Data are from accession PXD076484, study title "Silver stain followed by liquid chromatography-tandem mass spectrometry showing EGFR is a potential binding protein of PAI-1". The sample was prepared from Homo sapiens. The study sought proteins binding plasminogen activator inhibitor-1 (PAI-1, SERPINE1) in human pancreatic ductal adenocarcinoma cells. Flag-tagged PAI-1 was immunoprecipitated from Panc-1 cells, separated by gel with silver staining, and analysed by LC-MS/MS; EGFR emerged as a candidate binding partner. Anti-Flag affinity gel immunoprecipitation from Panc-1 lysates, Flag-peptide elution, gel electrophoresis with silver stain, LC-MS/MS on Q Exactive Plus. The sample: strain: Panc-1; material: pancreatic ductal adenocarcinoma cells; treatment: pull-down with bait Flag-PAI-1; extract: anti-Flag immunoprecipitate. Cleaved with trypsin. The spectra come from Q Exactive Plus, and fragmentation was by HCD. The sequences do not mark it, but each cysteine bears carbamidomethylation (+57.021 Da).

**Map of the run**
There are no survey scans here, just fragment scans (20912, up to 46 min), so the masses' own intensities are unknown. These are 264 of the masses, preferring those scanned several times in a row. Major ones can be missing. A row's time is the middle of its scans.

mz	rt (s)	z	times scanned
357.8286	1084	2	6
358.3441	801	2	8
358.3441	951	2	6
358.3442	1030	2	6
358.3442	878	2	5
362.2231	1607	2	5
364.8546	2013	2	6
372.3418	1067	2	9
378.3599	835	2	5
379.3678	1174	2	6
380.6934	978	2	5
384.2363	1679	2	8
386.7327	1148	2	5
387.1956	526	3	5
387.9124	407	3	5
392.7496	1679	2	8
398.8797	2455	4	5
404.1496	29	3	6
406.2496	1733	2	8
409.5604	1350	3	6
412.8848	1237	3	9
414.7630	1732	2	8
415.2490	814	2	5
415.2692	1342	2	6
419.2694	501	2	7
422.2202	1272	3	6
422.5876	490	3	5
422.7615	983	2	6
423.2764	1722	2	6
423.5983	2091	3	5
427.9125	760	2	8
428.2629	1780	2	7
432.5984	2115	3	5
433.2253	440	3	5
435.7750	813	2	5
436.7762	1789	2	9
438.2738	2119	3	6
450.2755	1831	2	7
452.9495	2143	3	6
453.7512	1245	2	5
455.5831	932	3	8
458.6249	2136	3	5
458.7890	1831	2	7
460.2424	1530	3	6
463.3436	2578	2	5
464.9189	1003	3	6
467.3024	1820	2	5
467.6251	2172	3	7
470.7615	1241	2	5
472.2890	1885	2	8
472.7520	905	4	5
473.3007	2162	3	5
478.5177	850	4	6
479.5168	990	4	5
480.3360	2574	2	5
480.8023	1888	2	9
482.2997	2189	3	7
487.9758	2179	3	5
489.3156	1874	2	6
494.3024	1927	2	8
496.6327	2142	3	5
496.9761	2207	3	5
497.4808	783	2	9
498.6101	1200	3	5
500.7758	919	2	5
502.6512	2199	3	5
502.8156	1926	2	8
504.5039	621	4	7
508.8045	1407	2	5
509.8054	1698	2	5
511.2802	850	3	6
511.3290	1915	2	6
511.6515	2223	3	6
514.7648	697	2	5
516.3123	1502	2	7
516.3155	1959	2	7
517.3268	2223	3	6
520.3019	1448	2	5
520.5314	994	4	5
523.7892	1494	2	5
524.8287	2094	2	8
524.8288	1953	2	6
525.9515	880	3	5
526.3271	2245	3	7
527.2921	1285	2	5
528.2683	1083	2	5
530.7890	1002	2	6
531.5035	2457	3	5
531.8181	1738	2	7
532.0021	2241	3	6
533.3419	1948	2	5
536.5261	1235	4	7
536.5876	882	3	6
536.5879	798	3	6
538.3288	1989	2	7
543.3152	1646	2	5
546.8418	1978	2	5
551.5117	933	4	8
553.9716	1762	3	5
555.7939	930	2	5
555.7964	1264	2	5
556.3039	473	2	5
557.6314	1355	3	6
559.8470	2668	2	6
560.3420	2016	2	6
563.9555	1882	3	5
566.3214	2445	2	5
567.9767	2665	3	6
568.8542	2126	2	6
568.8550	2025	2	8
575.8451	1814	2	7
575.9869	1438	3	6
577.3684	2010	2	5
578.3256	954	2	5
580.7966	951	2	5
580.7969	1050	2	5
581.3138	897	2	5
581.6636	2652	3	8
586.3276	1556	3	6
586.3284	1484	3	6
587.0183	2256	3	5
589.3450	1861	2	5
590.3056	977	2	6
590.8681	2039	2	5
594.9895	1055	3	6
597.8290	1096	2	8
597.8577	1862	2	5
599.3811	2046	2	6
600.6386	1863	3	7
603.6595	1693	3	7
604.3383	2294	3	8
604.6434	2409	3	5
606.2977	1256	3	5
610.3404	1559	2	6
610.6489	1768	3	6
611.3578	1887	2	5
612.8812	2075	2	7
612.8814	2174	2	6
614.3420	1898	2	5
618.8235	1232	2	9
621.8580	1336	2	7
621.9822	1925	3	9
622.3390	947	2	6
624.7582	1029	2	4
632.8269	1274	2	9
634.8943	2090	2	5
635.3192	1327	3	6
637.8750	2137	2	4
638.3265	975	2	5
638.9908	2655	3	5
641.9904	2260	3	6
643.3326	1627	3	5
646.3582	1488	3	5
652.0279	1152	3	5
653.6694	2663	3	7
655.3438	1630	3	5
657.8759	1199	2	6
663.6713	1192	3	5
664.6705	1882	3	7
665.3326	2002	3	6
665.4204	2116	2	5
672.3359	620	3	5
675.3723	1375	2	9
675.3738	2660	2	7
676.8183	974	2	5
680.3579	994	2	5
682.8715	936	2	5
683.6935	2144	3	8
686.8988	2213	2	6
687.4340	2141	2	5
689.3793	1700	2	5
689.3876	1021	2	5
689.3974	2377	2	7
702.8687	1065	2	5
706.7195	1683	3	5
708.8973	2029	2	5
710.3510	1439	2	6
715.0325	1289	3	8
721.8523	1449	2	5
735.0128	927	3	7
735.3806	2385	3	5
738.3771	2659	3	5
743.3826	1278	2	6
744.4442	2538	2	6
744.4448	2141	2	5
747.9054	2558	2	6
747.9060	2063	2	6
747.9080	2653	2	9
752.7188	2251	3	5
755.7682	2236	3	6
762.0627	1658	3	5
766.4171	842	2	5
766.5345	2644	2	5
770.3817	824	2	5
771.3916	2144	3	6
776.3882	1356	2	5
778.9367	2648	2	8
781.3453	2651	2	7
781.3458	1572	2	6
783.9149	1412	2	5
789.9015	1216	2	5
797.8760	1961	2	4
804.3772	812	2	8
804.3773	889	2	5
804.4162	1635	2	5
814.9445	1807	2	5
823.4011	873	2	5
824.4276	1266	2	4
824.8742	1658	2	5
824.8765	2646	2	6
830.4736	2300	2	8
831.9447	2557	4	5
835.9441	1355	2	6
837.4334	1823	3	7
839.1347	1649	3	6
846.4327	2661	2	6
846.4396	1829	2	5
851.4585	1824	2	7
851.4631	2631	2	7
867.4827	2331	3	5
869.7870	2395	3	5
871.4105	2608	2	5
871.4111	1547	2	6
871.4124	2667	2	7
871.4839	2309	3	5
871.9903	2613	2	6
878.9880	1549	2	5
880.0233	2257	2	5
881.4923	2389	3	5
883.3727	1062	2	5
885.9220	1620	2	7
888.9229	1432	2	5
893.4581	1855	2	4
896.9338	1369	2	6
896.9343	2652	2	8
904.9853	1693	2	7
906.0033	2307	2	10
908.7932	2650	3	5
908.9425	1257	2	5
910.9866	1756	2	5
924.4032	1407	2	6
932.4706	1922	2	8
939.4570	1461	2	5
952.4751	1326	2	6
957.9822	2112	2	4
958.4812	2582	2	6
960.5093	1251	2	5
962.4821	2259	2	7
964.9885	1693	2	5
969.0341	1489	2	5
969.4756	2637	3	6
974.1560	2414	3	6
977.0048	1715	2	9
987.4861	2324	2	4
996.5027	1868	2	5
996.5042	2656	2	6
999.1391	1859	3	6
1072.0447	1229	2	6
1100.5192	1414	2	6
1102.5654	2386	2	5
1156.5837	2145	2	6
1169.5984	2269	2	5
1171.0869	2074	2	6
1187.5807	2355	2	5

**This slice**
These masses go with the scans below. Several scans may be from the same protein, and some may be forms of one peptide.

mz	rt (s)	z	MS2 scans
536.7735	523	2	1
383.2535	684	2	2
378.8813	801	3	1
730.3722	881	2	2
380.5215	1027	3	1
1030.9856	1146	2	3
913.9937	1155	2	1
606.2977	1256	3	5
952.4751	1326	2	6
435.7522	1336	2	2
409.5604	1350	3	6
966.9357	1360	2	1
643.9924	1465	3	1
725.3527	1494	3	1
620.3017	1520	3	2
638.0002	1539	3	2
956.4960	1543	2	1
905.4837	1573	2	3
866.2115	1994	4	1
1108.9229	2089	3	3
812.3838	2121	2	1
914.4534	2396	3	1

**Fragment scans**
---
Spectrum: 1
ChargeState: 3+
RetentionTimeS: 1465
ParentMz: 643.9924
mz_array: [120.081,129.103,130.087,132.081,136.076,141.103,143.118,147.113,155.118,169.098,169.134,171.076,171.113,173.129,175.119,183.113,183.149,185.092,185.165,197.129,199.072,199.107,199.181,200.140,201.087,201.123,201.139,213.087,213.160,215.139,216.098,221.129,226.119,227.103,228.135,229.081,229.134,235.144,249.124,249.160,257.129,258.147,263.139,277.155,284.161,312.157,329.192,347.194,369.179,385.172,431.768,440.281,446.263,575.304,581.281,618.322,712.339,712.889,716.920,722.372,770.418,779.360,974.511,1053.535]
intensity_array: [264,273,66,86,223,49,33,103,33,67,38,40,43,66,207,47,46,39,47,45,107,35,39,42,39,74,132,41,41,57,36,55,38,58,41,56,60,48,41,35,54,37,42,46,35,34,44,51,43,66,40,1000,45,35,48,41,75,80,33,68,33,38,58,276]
Assignment: none found

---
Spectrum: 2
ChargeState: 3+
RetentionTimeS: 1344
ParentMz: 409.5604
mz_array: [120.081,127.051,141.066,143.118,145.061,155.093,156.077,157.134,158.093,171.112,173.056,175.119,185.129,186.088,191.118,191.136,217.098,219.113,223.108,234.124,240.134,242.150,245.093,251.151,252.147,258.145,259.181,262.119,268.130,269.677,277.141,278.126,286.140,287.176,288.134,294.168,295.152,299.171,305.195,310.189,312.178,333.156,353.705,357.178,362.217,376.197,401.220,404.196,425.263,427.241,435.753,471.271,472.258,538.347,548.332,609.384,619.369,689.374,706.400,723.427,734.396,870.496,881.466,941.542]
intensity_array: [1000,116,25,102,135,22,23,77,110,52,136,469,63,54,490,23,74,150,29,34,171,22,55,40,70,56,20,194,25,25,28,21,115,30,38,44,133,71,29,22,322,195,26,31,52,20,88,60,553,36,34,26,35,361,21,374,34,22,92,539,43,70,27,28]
Assignment: DGLAFNALIHR
P(correct): 99%
Other possibilities: none close
Annotation:
- F immonium, 120.08
- internal-GL-CO, 143.12
- a2, 145.06
- internal-LA-CO, 157.13
- y1-NH3, 158.09
- internal-GL, 171.11
- b2, 173.06
- y1, 175.12
- internal-LA, 185.13
- internal-NA, 186.09
- internal-AF-CO, 191.12
- internal-AF, 219.11
- internal-FN-CO, 234.12
- internal-GLA, 242.15
- internal-IH, 251.15
- a3, 258.15
- internal-FN, 262.12
- b3-H2O, 268.13
- y4(2+), 269.68
- b3, 286.14
- y2-H2O, 294.17
- y2-NH3, 295.15
- internal-NAL, 299.17
- y5(2+), 305.20
- y2, 312.18
- internal-AFN, 333.16
- y6-NH3(2+), 353.71
- b4, 357.18
- y6(2+), 362.22
- internal-AFNA, 404.20
- y3, 425.26
- y7-NH3(2+), 427.24
- y7(2+), 435.75
- y8(2+), 471.27
- y4, 538.35
- y5, 609.38
- y6-NH3, 706.40
- y6, 723.43
- y7, 870.50
- y8, 941.54

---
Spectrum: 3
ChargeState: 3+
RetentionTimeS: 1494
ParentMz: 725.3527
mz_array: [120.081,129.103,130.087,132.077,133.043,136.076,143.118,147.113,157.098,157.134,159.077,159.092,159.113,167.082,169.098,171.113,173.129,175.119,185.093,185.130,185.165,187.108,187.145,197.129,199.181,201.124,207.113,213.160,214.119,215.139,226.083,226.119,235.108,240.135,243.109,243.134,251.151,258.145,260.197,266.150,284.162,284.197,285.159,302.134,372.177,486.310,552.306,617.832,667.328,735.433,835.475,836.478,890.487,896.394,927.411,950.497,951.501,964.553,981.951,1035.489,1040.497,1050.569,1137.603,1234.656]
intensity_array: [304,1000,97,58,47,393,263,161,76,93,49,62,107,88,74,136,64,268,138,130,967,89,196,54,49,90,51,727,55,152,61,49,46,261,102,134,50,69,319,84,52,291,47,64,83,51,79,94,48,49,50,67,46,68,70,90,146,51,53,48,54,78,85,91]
Assignment: VLAVNQENEHLMEDYEKL
P(correct): 90%
Other possibilities: none close
Annotation:
- Y immonium, 136.08
- a2, 185.17
- b2, 213.16
- y2, 260.20
- b3, 284.20
- y4, 552.31
- y5, 667.33
- y14(2+), 896.39
- y7, 927.41
- y8, 1040.50

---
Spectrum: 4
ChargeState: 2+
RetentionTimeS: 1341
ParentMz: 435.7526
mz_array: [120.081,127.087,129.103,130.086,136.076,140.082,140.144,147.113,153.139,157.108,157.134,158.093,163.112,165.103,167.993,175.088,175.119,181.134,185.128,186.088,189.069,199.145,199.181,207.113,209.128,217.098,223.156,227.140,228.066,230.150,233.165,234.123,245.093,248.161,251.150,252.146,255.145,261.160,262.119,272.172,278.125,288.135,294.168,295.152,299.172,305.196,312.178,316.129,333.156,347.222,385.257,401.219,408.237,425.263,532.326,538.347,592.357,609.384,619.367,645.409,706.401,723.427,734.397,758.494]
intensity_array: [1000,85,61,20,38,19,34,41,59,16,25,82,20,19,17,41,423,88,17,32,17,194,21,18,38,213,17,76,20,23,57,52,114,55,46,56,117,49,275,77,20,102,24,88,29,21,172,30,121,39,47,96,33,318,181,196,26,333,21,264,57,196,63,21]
Against scan 2, this peptide measures about 356.17 Da lighter. Shared peaks include that scan's y1, y2, y3, y4, y5, y5(2+) and y6.
Assignment: FNALIHR
P(correct): 99%
Other possibilities: none close
Annotation:
- F immonium, 120.08
- y1-H2O, 157.11
- internal-AL-CO, 157.13
- y1-NH3, 158.09
- y1, 175.12
- internal-AL, 185.13
- internal-NA, 186.09
- internal-IH-CO, 223.16
- a2, 234.12
- b2-NH3, 245.09
- internal-IH, 251.15
- b2, 262.12
- y2-H2O, 294.17
- y2-NH3, 295.15
- internal-NAL, 299.17
- y5(2+), 305.20
- y2, 312.18
- b3-NH3, 316.13
- b3, 333.16
- y3-NH3, 408.24
- y3, 425.26
- y4, 538.35
- y5-NH3, 592.36
- y5, 609.38
- y6-NH3, 706.40
- y6, 723.43

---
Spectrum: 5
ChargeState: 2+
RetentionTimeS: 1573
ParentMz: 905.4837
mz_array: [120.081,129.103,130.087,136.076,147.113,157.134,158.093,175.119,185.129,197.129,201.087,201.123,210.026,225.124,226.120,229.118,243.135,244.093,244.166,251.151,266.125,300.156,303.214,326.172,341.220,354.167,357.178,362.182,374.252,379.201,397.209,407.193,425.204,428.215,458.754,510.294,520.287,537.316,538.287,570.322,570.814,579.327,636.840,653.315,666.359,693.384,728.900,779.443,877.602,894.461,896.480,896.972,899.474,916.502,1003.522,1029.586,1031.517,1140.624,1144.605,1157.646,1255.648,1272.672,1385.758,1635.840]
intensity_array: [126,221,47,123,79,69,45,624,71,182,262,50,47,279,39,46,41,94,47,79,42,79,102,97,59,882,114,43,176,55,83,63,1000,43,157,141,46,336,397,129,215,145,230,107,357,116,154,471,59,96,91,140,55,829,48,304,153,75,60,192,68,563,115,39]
Assignment: (-17.03)-QLEAIDQLHLEYAKR
P(correct): 99%
Other possibilities: none close
Annotation:
- Y immonium, 136.08
- internal-AI-CO, 157.13
- y1-NH3, 158.09
- y1, 175.12
- internal-AI, 185.13
- a2, 197.13
- internal-EA, 201.09
- internal-ID-CO, 201.12
- b2, 225.12
- internal-ID, 229.12
- internal-LE, 243.14
- internal-DQ, 244.09
- internal-LH, 251.15
- internal-AID, 300.16
- y2, 303.21
- a3, 326.17
- b3, 354.17
- internal-IDQ, 357.18
- y3, 374.25
- a4, 397.21
- b4-H2O, 407.19
- b4, 425.20
- internal-AIDQ, 428.22
- y7(2+), 458.75
- a5, 510.29
- y4, 537.32
- b5, 538.29
- y9-H2O(2+), 570.32
- y9-NH3(2+), 570.81
- y9(2+), 579.33
- y10(2+), 636.84
- b6, 653.32
- y5, 666.36
- y11(2+), 693.38
- y12(2+), 728.90
- y6, 779.44
- b8, 894.46
- p-H2O(2+), 896.48
- p-NH3(2+), 896.97
- y7-NH3, 899.47
- y7, 916.50
- a9, 1003.52
- y8, 1029.59
- b9, 1031.52
- y9-NH3, 1140.62
- b10, 1144.61
- y9, 1157.65
- y10, 1272.67
- y11, 1385.76
- b14, 1635.84

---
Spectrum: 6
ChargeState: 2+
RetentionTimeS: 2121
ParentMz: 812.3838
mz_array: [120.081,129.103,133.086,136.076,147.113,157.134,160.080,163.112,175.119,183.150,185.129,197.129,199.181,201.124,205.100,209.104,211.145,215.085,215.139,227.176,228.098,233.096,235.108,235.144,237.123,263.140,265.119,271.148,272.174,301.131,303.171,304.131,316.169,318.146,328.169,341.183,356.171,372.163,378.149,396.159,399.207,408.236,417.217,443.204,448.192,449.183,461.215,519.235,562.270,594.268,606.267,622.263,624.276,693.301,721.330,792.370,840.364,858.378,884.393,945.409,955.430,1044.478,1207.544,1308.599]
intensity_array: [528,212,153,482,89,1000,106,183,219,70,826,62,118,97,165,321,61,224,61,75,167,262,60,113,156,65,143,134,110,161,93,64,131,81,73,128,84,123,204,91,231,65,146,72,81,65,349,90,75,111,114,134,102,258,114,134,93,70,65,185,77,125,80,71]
Assignment: AIMTYVSSFYHAFS
P(correct): 99%
Other possibilities: none close
Annotation:
- F immonium, 120.08
- Y immonium, 136.08
- a2, 157.13
- b2, 185.13
- internal-MT-CO, 205.10
- internal-HA, 209.10
- internal-MT-H2O, 215.09
- internal-MT, 233.10
- y2-H2O, 235.11
- internal-YV-CO, 235.14
- internal-TY-CO, 237.12
- internal-YV, 263.14
- internal-TY, 265.12
- internal-YH, 301.13
- b3, 316.17
- internal-HAF, 356.17
- internal-MTY-H2O, 378.15
- internal-MTY, 396.16
- b4-H2O, 399.21
- b4, 417.22
- y4-H2O, 443.20
- y4, 461.22
- internal-FYHA, 519.24
- b5-H2O, 562.27
- y5-H2O, 606.27
- y5, 624.28
- y7-H2O, 840.36
- y7, 858.38
- y8, 945.41
- y9, 1044.48
- y10, 1207.54
- y11, 1308.60

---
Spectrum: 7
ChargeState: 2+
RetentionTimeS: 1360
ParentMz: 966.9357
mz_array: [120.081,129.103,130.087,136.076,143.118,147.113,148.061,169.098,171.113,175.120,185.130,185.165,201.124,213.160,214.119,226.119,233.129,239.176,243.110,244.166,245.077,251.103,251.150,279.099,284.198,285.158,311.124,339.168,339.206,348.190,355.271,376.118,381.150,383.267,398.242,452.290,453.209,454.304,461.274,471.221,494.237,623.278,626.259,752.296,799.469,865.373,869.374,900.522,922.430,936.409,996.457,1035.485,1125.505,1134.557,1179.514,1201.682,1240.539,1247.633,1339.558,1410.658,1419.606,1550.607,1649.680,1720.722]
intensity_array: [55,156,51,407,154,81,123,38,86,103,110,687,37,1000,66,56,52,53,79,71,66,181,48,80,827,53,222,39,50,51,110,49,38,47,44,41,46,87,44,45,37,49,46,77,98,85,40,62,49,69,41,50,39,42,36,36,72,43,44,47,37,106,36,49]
Against scan 3, this peptide measures about 241.18 Da lighter. Recurring here: that scan's b2 and b3. Shifted by that mass: scan 3's y4 to 311.12 (y2 here).
Assignment: VLAVNQENEHLMEDYE
P(correct): 85%
Other possibilities: none close
Annotation:
- Y immonium, 136.08
- internal-AV-CO, 143.12
- y1, 148.06
- internal-AV, 171.11
- internal-LA, 185.13
- a2, 185.17
- b2, 213.16
- internal-VN, 214.12
- internal-NQ, 243.11
- internal-ED, 245.08
- internal-DY-CO, 251.10
- internal-HL, 251.15
- internal-DY, 279.10
- b3, 284.20
- internal-AVN, 285.16
- y2, 311.12
- a4, 355.27
- internal-MED, 376.12
- internal-NEH, 381.15
- b4, 383.27
- internal-LAVN, 398.24
- internal-VNQE, 471.22
- internal-NEHL, 494.24
- b10, 1134.56
- b11, 1247.63
- y12, 1550.61
- y13, 1649.68
- y14, 1720.72

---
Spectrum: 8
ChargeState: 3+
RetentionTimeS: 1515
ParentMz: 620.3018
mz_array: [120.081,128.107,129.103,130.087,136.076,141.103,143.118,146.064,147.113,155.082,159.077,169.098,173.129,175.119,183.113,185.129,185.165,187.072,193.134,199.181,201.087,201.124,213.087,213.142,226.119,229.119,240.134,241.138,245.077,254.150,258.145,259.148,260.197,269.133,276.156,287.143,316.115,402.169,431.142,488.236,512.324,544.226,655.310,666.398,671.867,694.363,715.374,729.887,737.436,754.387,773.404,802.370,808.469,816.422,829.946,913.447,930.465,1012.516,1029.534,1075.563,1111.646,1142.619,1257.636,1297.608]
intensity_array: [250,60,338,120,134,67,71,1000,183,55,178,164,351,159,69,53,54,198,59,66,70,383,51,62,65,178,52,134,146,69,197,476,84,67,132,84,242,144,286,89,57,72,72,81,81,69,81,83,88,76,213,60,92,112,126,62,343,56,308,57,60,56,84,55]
Assignment: (+26.02)-M(+15.99)LDAEDIVNTARPDEK
P(correct): 85%
Other possibilities: none close
Annotation:
- y1-H2O, 129.10
- y1-NH3, 130.09
- a1, 146.06
- y1, 147.11
- y2-H2O, 258.15
- a2, 259.15
- b2-H2O, 269.13
- y2, 276.16
- b2, 287.14
- internal-DAE, 316.12
- b3, 402.17
- internal-DAED, 431.14
- y4, 488.24
- y6, 715.37
- y7, 816.42
- y8-NH3, 913.45
- y8, 930.47
- y9-NH3, 1012.52
- y9, 1029.53
- y10, 1142.62
- y11, 1257.64

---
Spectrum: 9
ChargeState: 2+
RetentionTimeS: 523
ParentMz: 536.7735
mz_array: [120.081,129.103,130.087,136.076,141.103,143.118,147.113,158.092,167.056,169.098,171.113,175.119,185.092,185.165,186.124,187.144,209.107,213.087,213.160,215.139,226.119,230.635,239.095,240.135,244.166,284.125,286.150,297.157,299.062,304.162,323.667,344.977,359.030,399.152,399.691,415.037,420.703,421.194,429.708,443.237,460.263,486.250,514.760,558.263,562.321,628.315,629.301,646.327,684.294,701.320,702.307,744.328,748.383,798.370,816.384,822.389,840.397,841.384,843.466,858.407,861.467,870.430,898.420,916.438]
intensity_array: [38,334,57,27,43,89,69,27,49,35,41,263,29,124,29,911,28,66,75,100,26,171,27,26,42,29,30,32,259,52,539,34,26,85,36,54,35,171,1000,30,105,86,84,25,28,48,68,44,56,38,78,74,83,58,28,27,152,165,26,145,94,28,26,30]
Assignment: TLPDADRER
P(correct): 99%
Other possibilities: none close
Annotation:
- y1-NH3, 158.09
- y1, 175.12
- internal-PD-CO, 185.09
- a2, 187.14
- internal-PD, 213.09
- b2, 215.14
- internal-PDA, 284.13
- y2-H2O, 286.15
- y2, 304.16
- y5(2+), 323.67
- internal-PDAD, 399.15
- y7-H2O(2+), 420.70
- y7-NH3(2+), 421.19
- y7(2+), 429.71
- y3-NH3, 443.24
- y3, 460.26
- y8(2+), 486.25
- y4-NH3, 558.26
- y5-H2O, 628.32
- y5-NH3, 629.30
- y5, 646.33
- internal-PDADRE, 684.29
- y6-NH3, 744.33
- y7-H2O, 840.40
- y7-NH3, 841.38
- y7, 858.41
- a8, 870.43
- b8, 898.42

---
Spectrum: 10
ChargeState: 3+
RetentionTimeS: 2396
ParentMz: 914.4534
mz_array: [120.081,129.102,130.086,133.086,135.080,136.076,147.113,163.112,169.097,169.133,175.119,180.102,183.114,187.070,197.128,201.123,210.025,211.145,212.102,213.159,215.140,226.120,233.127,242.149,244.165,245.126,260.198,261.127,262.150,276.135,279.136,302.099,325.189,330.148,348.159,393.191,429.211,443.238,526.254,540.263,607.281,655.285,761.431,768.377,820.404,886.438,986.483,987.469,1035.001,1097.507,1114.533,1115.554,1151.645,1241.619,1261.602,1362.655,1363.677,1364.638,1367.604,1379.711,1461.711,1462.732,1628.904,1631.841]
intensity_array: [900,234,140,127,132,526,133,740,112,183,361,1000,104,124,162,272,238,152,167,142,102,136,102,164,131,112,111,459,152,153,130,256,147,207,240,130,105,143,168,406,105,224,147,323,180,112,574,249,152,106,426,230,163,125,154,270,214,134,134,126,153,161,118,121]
Assignment: IM(+15.99)SLVDPNHSGLVTFQAFIDFMSR
P(correct): 99%
Other possibilities: none close
Annotation:
- F immonium, 120.08
- y1, 175.12
- internal-SL-H2O, 183.11
- b2-CH4SO, 197.13
- internal-SL, 201.12
- internal-PN, 212.10
- internal-LV, 213.16
- a2, 233.13
- y2-NH3, 245.13
- b2, 261.13
- y2, 262.15
- internal-FQ, 276.14
- b3-H2O, 330.15
- b3, 348.16
- y3, 393.19
- b4-H2O, 443.24
- y4, 540.26
- y5, 655.29
- y6, 768.38
- b8, 886.44
- y8, 986.48
- y9-NH3, 1097.51
- y9, 1114.53
- y10, 1261.60
- y11, 1362.66
- b13, 1379.71
- y12, 1461.71
- b14-H2O, 1462.73
- y14, 1631.84

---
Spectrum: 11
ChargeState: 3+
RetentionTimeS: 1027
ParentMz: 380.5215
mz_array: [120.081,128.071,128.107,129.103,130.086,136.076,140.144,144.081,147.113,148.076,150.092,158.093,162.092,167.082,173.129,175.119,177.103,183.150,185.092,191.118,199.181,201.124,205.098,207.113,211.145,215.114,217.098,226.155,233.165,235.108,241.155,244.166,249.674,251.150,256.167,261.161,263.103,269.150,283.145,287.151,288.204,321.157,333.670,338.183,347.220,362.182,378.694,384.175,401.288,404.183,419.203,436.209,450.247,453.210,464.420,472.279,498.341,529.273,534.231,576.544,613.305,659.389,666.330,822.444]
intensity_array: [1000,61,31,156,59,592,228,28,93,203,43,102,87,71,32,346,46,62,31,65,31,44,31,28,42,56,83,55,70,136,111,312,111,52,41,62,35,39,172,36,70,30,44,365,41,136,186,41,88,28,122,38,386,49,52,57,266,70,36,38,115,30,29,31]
Assignment: (+26.02)-LEDFRDYR
P(correct): 90%
Other possibilities: none close
Annotation:
- F immonium, 120.08
- Y immonium, 136.08
- y1-NH3, 158.09
- y1, 175.12
- internal-DF-CO, 235.11
- a2, 241.16
- internal-DF, 263.10
- b2, 269.15
- y2-NH3, 321.16
- y2, 338.18
- y5(2+), 378.69
- b3, 384.18
- internal-DFR, 419.20
- y6(2+), 436.21
- y3, 453.21
- internal-DFRD, 534.23

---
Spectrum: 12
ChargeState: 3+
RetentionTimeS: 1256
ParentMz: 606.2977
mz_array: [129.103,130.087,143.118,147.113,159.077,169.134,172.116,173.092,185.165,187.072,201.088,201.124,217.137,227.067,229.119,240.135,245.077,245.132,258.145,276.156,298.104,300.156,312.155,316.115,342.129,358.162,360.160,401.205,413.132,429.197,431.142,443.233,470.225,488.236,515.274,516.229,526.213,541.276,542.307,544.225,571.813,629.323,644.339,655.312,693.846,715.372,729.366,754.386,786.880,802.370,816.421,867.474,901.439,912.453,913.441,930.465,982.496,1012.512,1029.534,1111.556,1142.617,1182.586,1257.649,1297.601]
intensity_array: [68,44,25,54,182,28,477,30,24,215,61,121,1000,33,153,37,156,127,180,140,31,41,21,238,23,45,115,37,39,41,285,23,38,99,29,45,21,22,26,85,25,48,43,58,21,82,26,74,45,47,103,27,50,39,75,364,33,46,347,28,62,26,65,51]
Against scan 8, this peptide measures about 42.01 Da lighter. Recurring here: scan 8's y2, y4, y6, y7, y8, y9, y10 and y11. Shifted by that mass: that scan's b2 to 245.13, b3 to 360.16.
Assignment: MLDAEDIVNTARPDEK
P(correct): 99%
Other possibilities: none close
Annotation:
- y1-H2O, 129.10
- y1-NH3, 130.09
- y1, 147.11
- internal-DA-CO, 159.08
- internal-TA, 173.09
- internal-DA, 187.07
- internal-AE, 201.09
- internal-LD-CO, 201.12
- a2, 217.14
- internal-ED-H2O, 227.07
- internal-LD, 229.12
- internal-ED, 245.08
- b2, 245.13
- y2-H2O, 258.15
- y2, 276.16
- internal-DAE-H2O, 298.10
- internal-LDA, 300.16
- internal-DAE, 316.12
- internal-PDE, 342.13
- internal-EDI, 358.16
- b3, 360.16
- internal-LDAE, 429.20
- internal-DAED, 431.14
- y4-H2O, 470.23
- y4, 488.24
- y9(2+), 515.27
- y10(2+), 571.81
- y11(2+), 629.32
- y5, 644.34
- y12(2+), 693.85
- y6, 715.37
- y13(2+), 729.37
- y14(2+), 786.88
- y7, 816.42
- y8-H2O, 912.45
- y8-NH3, 913.44
- y8, 930.47
- y9-NH3, 1012.51
- y9, 1029.53
- y10, 1142.62
- y11, 1257.65

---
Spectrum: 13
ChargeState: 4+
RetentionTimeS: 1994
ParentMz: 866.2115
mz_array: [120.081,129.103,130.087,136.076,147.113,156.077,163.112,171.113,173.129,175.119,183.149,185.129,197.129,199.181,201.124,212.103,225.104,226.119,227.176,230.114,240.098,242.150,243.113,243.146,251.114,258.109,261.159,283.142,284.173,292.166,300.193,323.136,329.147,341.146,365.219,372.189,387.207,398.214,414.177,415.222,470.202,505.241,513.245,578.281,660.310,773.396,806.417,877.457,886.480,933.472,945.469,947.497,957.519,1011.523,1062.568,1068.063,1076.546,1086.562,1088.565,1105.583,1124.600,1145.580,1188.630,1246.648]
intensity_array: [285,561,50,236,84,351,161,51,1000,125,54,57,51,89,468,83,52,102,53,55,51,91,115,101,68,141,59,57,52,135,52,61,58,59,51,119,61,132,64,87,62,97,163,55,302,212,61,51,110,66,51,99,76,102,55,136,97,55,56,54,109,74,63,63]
Assignment: SIVDYKPNLDLLEQQHQLIQEALIFDNKH
P(correct): 99%
Other possibilities: none close
Annotation:
- F immonium, 120.08
- Y immonium, 136.08
- y1, 156.08
- a2, 173.13
- internal-AL, 185.13
- internal-LL-CO, 199.18
- b2, 201.12
- internal-PN, 212.10
- internal-LL, 227.18
- internal-EQ-CO, 230.11
- internal-EQ-H2O, 240.10
- internal-QL, 242.15
- internal-NK, 243.15
- internal-EQ, 258.11
- internal-IF, 261.16
- y2, 284.17
- internal-YK, 292.17
- b3, 300.19
- internal-QEA, 329.15
- y6(2+), 387.21
- y3, 398.21
- b4, 415.22
- internal-FDNK, 505.24
- y4, 513.25
- b5, 578.28
- y5, 660.31
- y6, 773.40
- b14-NH3(2+), 806.42
- y7, 886.48
- b16(2+), 947.50
- y8, 957.52
- b17(2+), 1011.52
- b18(2+), 1068.06
- y9, 1086.56
- b19(2+), 1124.60
- b10, 1145.58
- b20(2+), 1188.63

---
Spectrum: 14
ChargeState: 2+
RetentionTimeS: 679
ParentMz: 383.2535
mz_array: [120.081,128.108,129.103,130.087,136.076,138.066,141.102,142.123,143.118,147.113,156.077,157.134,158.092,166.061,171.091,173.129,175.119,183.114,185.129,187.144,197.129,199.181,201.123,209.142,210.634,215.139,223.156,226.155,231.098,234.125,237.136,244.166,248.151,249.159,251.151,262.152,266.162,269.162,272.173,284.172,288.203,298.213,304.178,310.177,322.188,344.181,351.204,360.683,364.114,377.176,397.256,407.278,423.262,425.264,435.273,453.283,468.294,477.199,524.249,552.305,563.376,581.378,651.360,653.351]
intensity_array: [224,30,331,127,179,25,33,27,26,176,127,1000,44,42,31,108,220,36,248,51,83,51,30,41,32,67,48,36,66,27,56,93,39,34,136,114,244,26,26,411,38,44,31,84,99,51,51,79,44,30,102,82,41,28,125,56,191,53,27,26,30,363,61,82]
Assignment: AILAIHK
P(correct): 98%
Other possibilities: none close
Annotation:
- y1-H2O, 129.10
- y1-NH3, 130.09
- y1, 147.11
- a2, 157.13
- b2, 185.13
- internal-IH-CO, 223.16
- internal-IH, 251.15
- y2-H2O, 266.16
- y2, 284.17
- b3, 298.21
- internal-AIH, 322.19
- y3, 397.26
- internal-LAIH, 435.27
- y4, 468.29
- y5, 581.38

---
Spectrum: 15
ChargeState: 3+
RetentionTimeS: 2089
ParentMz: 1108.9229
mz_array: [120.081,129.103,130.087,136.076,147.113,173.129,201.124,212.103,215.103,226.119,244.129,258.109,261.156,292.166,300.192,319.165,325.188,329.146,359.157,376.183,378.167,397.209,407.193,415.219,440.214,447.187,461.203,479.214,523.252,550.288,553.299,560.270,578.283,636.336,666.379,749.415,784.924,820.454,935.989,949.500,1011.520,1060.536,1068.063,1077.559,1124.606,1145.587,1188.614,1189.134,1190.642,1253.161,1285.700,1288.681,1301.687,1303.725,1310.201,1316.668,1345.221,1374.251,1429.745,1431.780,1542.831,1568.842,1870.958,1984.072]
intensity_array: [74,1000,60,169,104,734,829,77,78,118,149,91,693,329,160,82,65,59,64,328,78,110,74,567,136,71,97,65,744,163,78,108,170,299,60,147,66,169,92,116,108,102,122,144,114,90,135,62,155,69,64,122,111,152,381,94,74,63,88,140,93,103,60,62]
Against scan 13, the neutral mass is about 137.07 Da lighter. Shared peaks include scan 13's b2, b3, b4, b5, b10, b17(2+), b18(2+) and b19(2+). Shifted by that mass: that scan's y4 to 376.18 (y3 here), y5 to 523.25 (y4 here), y6 to 636.34 (y5 here), y7 to 749.42 (y6 here), y8 to 820.45 (y7 here).
Assignment: SIVDYKPNLDLLEQQHQLIQEALIFDNK
P(correct): 99%
Other possibilities: none close
Annotation:
- F immonium, 120.08
- y1-H2O, 129.10
- y1-NH3, 130.09
- Y immonium, 136.08
- y1, 147.11
- a2, 173.13
- b2, 201.12
- internal-PN, 212.10
- internal-VD, 215.10
- y2-NH3, 244.13
- internal-EQ, 258.11
- y2, 261.16
- internal-YK, 292.17
- b3, 300.19
- internal-PNL, 325.19
- internal-QEA, 329.15
- y3-NH3, 359.16
- y3, 376.18
- internal-VDY, 378.17
- b4-H2O, 397.21
- internal-DYK, 407.19
- b4, 415.22
- internal-PNLD, 440.21
- y4, 523.25
- a5, 550.29
- internal-PNLDL, 553.30
- b5-H2O, 560.27
- b5, 578.28
- y5, 636.34
- internal-PNLDLL, 666.38
- y6, 749.42
- y13(2+), 784.92
- y7, 820.45
- y8, 949.50
- b17(2+), 1011.52
- y9-NH3, 1060.54
- b18(2+), 1068.06
- y9, 1077.56
- b19(2+), 1124.61
- b10, 1145.59
- y10, 1190.64
- b21(2+), 1253.16
- b22(2+), 1288.68
- y22-NH3(2+), 1301.69
- y11, 1303.73
- y22(2+), 1310.20
- b23(2+), 1345.22
- y23(2+), 1374.25
- y12, 1431.78
- y13, 1568.84

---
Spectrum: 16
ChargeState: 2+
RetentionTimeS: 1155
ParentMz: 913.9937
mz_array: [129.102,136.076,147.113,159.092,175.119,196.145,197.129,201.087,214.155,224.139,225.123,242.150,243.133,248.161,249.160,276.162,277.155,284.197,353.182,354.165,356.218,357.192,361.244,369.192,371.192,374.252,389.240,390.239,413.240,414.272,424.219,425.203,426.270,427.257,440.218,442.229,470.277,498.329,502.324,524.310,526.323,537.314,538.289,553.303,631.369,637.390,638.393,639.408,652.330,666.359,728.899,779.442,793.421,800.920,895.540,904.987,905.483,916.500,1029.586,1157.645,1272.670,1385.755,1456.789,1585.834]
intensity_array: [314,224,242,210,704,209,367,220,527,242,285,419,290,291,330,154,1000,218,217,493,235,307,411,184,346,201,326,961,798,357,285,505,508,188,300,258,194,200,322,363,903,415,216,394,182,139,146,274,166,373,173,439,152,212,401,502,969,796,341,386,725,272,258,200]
Relative to scan 5, this peptide measures about 17.02 Da heavier. Shared peaks include that scan's y5, y6, y7, y8, y9, y10, y11 and y12(2+). Moved by the same mass: scan 5's b2 to 242.15, b3 to 371.19, b4 to 442.23.
Assignment: QLEAIDQLHLEYAKR
P(correct): 99%
Other possibilities: none close
Annotation:
- Y immonium, 136.08
- y1, 175.12
- internal-EA, 201.09
- a2, 214.16
- b2-H2O, 224.14
- b2-NH3, 225.12
- b2, 242.15
- internal-LE, 243.13
- b3-H2O, 353.18
- b3-NH3, 354.17
- b3, 371.19
- y3, 374.25
- b4-H2O, 424.22
- b4-NH3, 425.20
- internal-LEAI, 427.26
- b4, 442.23
- y4, 537.31
- b5-NH3, 538.29
- b6-H2O, 652.33
- y5, 666.36
- y12(2+), 728.90
- y6, 779.44
- y13(2+), 793.42
- p-H2O(2+), 904.99
- p-NH3(2+), 905.48
- y7, 916.50
- y8, 1029.59
- y9, 1157.65
- y10, 1272.67
- y11, 1385.76
- y12, 1456.79
- y13, 1585.83

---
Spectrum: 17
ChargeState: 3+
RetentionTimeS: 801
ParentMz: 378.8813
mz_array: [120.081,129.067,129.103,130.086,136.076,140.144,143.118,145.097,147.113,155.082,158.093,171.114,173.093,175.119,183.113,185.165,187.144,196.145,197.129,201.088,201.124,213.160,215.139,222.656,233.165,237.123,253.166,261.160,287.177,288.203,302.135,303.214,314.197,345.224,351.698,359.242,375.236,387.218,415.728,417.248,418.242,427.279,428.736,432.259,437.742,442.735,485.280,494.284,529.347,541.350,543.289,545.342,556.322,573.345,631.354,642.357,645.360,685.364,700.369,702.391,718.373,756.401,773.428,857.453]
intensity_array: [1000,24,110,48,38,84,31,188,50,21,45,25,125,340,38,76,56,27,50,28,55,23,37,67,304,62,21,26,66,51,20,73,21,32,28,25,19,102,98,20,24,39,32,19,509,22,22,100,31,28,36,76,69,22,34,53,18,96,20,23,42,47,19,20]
Assignment: FITAEELRR
P(correct): 99%
Other possibilities: none close
Annotation:
- F immonium, 120.08
- internal-TA-CO, 145.10
- internal-TA-H2O, 155.08
- y1-NH3, 158.09
- internal-TA, 173.09
- y1, 175.12
- internal-IT-CO, 187.14
- internal-IT-H2O, 197.13
- internal-AE, 201.09
- internal-IT, 215.14
- y3(2+), 222.66
- a2, 233.17
- b2, 261.16
- y4(2+), 287.18
- internal-TAE, 302.14
- y2-NH3, 314.20
- y5(2+), 351.70
- y6(2+), 387.22
- y3-NH3, 427.28
- y7-H2O(2+), 428.74
- y7(2+), 437.74
- y8-H2O(2+), 485.28
- y8(2+), 494.28
- y4-NH3, 556.32
- y4, 573.35
- y5-NH3, 685.36
- y5, 702.39
- y6-NH3, 756.40
- y6, 773.43
- y7-NH3, 857.45

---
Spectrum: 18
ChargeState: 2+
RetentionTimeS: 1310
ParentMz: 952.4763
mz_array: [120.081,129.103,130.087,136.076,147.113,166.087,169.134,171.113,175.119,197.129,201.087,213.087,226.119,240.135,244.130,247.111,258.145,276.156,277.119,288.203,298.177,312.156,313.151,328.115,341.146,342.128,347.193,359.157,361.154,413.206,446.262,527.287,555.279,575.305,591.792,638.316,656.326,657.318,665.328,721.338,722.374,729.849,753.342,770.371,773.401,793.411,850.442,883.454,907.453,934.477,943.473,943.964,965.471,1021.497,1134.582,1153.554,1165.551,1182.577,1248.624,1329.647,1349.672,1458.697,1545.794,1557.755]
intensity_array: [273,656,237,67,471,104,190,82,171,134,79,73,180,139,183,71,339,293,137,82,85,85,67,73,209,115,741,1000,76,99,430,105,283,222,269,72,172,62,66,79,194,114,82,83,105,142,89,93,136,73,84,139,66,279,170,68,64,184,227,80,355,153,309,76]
Assignment: KDDPVTNLNNAFEVAEK
P(correct): 99%
Other possibilities: none close
Annotation:
- F immonium, 120.08
- y1-H2O, 129.10
- y1-NH3, 130.09
- y1, 147.11
- internal-PV-CO, 169.13
- internal-VA, 171.11
- internal-PV, 197.13
- internal-AE, 201.09
- internal-DP, 213.09
- b2-H2O, 226.12
- b2, 244.13
- y2-H2O, 258.15
- y2, 276.16
- internal-FE, 277.12
- internal-PVT, 298.18
- internal-DPV, 312.16
- internal-DDP, 328.12
- b3-H2O, 341.15
- b3-NH3, 342.13
- y3, 347.19
- b3, 359.16
- internal-DPVT, 413.21
- y4, 446.26
- a5, 527.29
- b5, 555.28
- y5, 575.31
- b11(2+), 591.79
- b6-H2O, 638.32
- b6, 656.33
- b12(2+), 665.33
- b13-NH3(2+), 721.34
- y6, 722.37
- b13(2+), 729.85
- b7-NH3, 753.34
- b7, 770.37
- y14(2+), 773.40
- y7, 793.41
- b8, 883.45
- y8, 907.45
- p-H2O(2+), 943.47
- p-NH3(2+), 943.96
- y9, 1021.50
- y10, 1134.58
- b11-NH3, 1165.55
- b11, 1182.58
- y11, 1248.62
- b12, 1329.65
- y12, 1349.67
- b13, 1458.70
- y14, 1545.79
- b14, 1557.76

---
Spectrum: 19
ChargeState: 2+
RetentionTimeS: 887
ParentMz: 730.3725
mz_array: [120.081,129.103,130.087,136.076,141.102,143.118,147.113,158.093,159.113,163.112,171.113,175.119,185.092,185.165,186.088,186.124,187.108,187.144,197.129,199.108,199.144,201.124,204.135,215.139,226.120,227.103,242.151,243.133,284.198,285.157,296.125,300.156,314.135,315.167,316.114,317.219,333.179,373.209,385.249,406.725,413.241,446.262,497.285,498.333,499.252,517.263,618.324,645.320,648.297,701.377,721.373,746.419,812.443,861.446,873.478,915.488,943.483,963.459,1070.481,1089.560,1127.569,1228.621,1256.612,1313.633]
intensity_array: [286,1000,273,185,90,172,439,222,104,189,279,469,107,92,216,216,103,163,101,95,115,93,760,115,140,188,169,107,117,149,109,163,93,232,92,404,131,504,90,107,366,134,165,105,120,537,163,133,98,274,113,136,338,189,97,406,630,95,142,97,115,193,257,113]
Assignment: (+26.02)-LSNRPAFMPSEGK
P(correct): 70%
Other possibilities: (+26.02)-ISNRPAFMPSEGK (15%)
These differ only by I and L, which have the same mass.
Annotation (top candidate):
- F immonium, 120.08
- y1-H2O, 129.10
- y1-NH3, 130.09
- y1, 147.11
- y2-H2O, 186.12
- y2-NH3, 187.11
- a2, 199.14
- y2, 204.14
- internal-PSE-H2O, 296.13
- internal-PSE, 314.14
- y3-H2O, 315.17
- y3, 333.18
- b7(2+), 406.73
- b4, 497.29
- y5-H2O, 499.25
- y5, 517.26
- y6, 648.30
- p-H2O(2+), 721.37
- b7, 812.44
- a8, 915.49
- b8, 943.48
- y9, 963.46
- b10, 1127.57
- a11, 1228.62
- b11, 1256.61
- b12, 1313.63

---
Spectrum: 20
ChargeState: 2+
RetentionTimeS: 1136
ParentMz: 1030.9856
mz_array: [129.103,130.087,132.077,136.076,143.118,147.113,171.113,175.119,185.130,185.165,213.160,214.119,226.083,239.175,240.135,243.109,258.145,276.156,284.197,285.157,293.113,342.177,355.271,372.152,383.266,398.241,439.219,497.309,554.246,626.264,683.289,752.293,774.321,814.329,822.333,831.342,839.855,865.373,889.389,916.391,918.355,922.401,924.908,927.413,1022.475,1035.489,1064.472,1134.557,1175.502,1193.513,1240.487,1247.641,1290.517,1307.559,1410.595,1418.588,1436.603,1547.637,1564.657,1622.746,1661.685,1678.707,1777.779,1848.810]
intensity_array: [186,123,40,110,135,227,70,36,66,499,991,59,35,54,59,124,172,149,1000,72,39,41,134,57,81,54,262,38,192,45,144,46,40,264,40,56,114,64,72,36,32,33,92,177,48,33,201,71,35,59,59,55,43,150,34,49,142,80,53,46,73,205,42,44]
Against scan 3, the neutral mass is about 113.08 Da lighter. Shared peaks include scan 3's b2 and b3. Shifted by that mass: that scan's y2 to 147.11 (y1 here), y4 to 439.22 (y3 here), y5 to 554.25 (y4 here), y7 to 814.33 (y6 here), y8 to 927.41 (y7 here).
Assignment: VLAVNQENEHLMEDYEK
P(correct): 99%
Other possibilities: none close
Annotation:
- y1-H2O, 129.10
- y1-NH3, 130.09
- Y immonium, 136.08
- internal-AV-CO, 143.12
- y1, 147.11
- internal-AV, 171.11
- internal-LA, 185.13
- a2, 185.17
- b2, 213.16
- internal-VN, 214.12
- internal-NQ, 243.11
- y2-H2O, 258.15
- y2, 276.16
- b3, 284.20
- internal-AVN, 285.16
- internal-YE, 293.11
- internal-VNQ, 342.18
- a4, 355.27
- internal-NQE, 372.15
- b4, 383.27
- internal-LAVN, 398.24
- y3, 439.22
- b5, 497.31
- y4, 554.25
- y5, 683.29
- y12-NH3(2+), 774.32
- y6, 814.33
- y13-NH3(2+), 831.34
- y13(2+), 839.86
- y14(2+), 889.39
- y15-NH3(2+), 916.39
- y15(2+), 924.91
- y7, 927.41
- p-NH3(2+), 1022.48
- y8, 1064.47
- b10, 1134.56
- y9-H2O, 1175.50
- y9, 1193.51
- b11, 1247.64
- y10, 1307.56
- y11-H2O, 1418.59
- y11, 1436.60
- y12-NH3, 1547.64
- y12, 1564.66
- b14, 1622.75
- y13-NH3, 1661.69
- y13, 1678.71
- y14, 1777.78
- y15, 1848.81

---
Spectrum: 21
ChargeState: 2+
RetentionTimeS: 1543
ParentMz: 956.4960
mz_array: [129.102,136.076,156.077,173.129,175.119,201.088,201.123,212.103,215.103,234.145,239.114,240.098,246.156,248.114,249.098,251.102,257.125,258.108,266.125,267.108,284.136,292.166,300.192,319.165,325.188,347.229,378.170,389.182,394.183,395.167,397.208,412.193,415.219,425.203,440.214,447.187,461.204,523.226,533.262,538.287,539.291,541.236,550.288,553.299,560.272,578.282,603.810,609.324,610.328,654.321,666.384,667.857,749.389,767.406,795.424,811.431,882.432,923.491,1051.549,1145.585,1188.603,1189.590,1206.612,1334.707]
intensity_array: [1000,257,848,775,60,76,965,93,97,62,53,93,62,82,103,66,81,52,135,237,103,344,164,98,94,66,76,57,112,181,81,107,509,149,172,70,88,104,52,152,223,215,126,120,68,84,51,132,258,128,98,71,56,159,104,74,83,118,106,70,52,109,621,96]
Compared with scan 15, the neutral mass is about 1412.77 Da lighter. Shared peaks include that scan's b2, b3, b4, b5 and b10. Moved by the same mass, divided by the ion's charge: scan 15's y13 to 156.08 (y1 here), y22(2+) to 603.81 (y10(2+) here), y23(2+) to 667.86 (y11(2+) here).
Assignment: SIVDYKPNLDLLEQQH
P(correct): 99%
Other possibilities: none close
Annotation:
- Y immonium, 136.08
- y1, 156.08
- a2, 173.13
- b2, 201.12
- internal-PN, 212.10
- internal-VD, 215.10
- internal-EQ-H2O, 240.10
- internal-QQ, 257.13
- internal-EQ, 258.11
- y2-H2O, 266.13
- y2-NH3, 267.11
- y2, 284.14
- internal-YK, 292.17
- b3, 300.19
- internal-PNL, 325.19
- y3-H2O, 394.18
- y3-NH3, 395.17
- b4-H2O, 397.21
- y3, 412.19
- b4, 415.22
- internal-PNLD, 440.21
- y4-H2O, 523.23
- y4, 541.24
- a5, 550.29
- internal-PNLDL, 553.30
- b5-H2O, 560.27
- b5, 578.28
- y10(2+), 603.81
- y5, 654.32
- internal-PNLDLL, 666.38
- y11(2+), 667.86
- y12(2+), 749.39
- y6, 767.41
- y7, 882.43
- b10, 1145.59
- y10-H2O, 1188.60
- y10-NH3, 1189.59
- y10, 1206.61
- y11, 1334.71

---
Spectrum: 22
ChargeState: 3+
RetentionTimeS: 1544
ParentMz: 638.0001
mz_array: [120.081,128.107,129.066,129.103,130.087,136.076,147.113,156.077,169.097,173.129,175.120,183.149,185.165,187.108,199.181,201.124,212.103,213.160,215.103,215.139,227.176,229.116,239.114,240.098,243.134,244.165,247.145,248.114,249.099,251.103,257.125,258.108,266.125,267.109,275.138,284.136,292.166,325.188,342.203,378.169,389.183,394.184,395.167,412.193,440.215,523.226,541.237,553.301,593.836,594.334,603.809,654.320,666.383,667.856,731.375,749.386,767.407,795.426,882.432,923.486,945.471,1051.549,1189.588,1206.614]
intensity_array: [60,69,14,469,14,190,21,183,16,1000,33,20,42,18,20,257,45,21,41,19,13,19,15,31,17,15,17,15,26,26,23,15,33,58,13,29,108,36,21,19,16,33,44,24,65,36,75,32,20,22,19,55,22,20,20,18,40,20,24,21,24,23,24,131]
The same neutral mass as scan 21, in a different charge state and at about the same time. Shared peaks include scan 21's y4, y5, y6, y7, y10, y10(2+), y11(2+) and y12(2+).
Assignment: SIVDYKPNLDLLEQQH
P(correct): 99%
Other possibilities: none close
Annotation:
- Y immonium, 136.08
- y1, 156.08
- a2, 173.13
- internal-IV-CO, 185.17
- internal-VD-CO, 187.11
- internal-LL-CO, 199.18
- b2, 201.12
- internal-PN, 212.10
- internal-IV, 213.16
- internal-VD, 215.10
- internal-LE-CO, 215.14
- internal-LL, 227.18
- internal-EQ-H2O, 240.10
- internal-LE, 243.13
- internal-QQ, 257.13
- internal-EQ, 258.11
- y2-H2O, 266.13
- y2-NH3, 267.11
- y2, 284.14
- internal-YK, 292.17
- internal-PNL, 325.19
- internal-LDL, 342.20
- internal-VDY, 378.17
- y3-H2O, 394.18
- y3-NH3, 395.17
- y3, 412.19
- internal-PNLD, 440.22
- y4-H2O, 523.23
- y4, 541.24
- internal-PNLDL, 553.30
- y10(2+), 603.81
- y5, 654.32
- internal-PNLDLL, 666.38
- y11(2+), 667.86
- y12(2+), 749.39
- y6, 767.41
- y7, 882.43
- y10-NH3, 1189.59
- y10, 1206.61

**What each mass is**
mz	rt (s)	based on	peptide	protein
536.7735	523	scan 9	TLPDADRER	ACTN4
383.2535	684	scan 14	AILAIHK	ACTN4
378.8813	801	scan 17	FITAEELRR	ACTN4
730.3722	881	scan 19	(+26.02)-LSNRPAFMPSEGK (I or L uncertain)	ACTN4 (or a close relative)
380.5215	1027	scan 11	(+26.02)-LEDFRDYR	ACTN4 (or a close relative)
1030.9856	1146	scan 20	VLAVNQENEHLMEDYEK	ACTN4
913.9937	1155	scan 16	QLEAIDQLHLEYAKR	ACTN4
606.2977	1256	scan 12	MLDAEDIVNTARPDEK	ACTN4
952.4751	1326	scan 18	KDDPVTNLNNAFEVAEK	ACTN4
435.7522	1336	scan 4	FNALIHR	ACTN4 (or a close relative)
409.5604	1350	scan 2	DGLAFNALIHR	ACTN4 (or a close relative)
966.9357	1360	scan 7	VLAVNQENEHLMEDYE	ACTN4
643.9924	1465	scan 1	unlabelled	-
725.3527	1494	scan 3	VLAVNQENEHLMEDYEKL	ACTN4
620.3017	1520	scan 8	(+26.02)-M(+15.99)LDAEDIVNTARPDEK	ACTN4
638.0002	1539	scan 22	SIVDYKPNLDLLEQQH	ACTN4
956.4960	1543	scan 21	SIVDYKPNLDLLEQQH	ACTN4
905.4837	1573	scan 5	(-17.03)-QLEAIDQLHLEYAKR	ACTN4
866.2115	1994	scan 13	SIVDYKPNLDLLEQQHQLIQEALIFDNKH	ACTN4
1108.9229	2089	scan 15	SIVDYKPNLDLLEQQHQLIQEALIFDNK	ACTN4
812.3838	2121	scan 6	AIMTYVSSFYHAFS	ACTN4 (or a close relative)
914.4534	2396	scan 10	IM(+15.99)SLVDPNHSGLVTFQAFIDFMSR	ACTN4

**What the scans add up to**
- Scans 2, 3, 4, 5, 6, 7, 8, 9, 10, 11, 12, 13, 14, 15, 16, 17, 18, 19, 20, 21 and 22: 18 peptides of Alpha-actinin-4 (ACTN4, O43707). These scans cover residues 194-204, 217-233, 240-269, 284-301, 332-339, 366-378, 522-536, 576-584, 586-592, 696-724, 814-837 and 861-869 of its 911 residues. 5 of the peptides could also come from a close relative.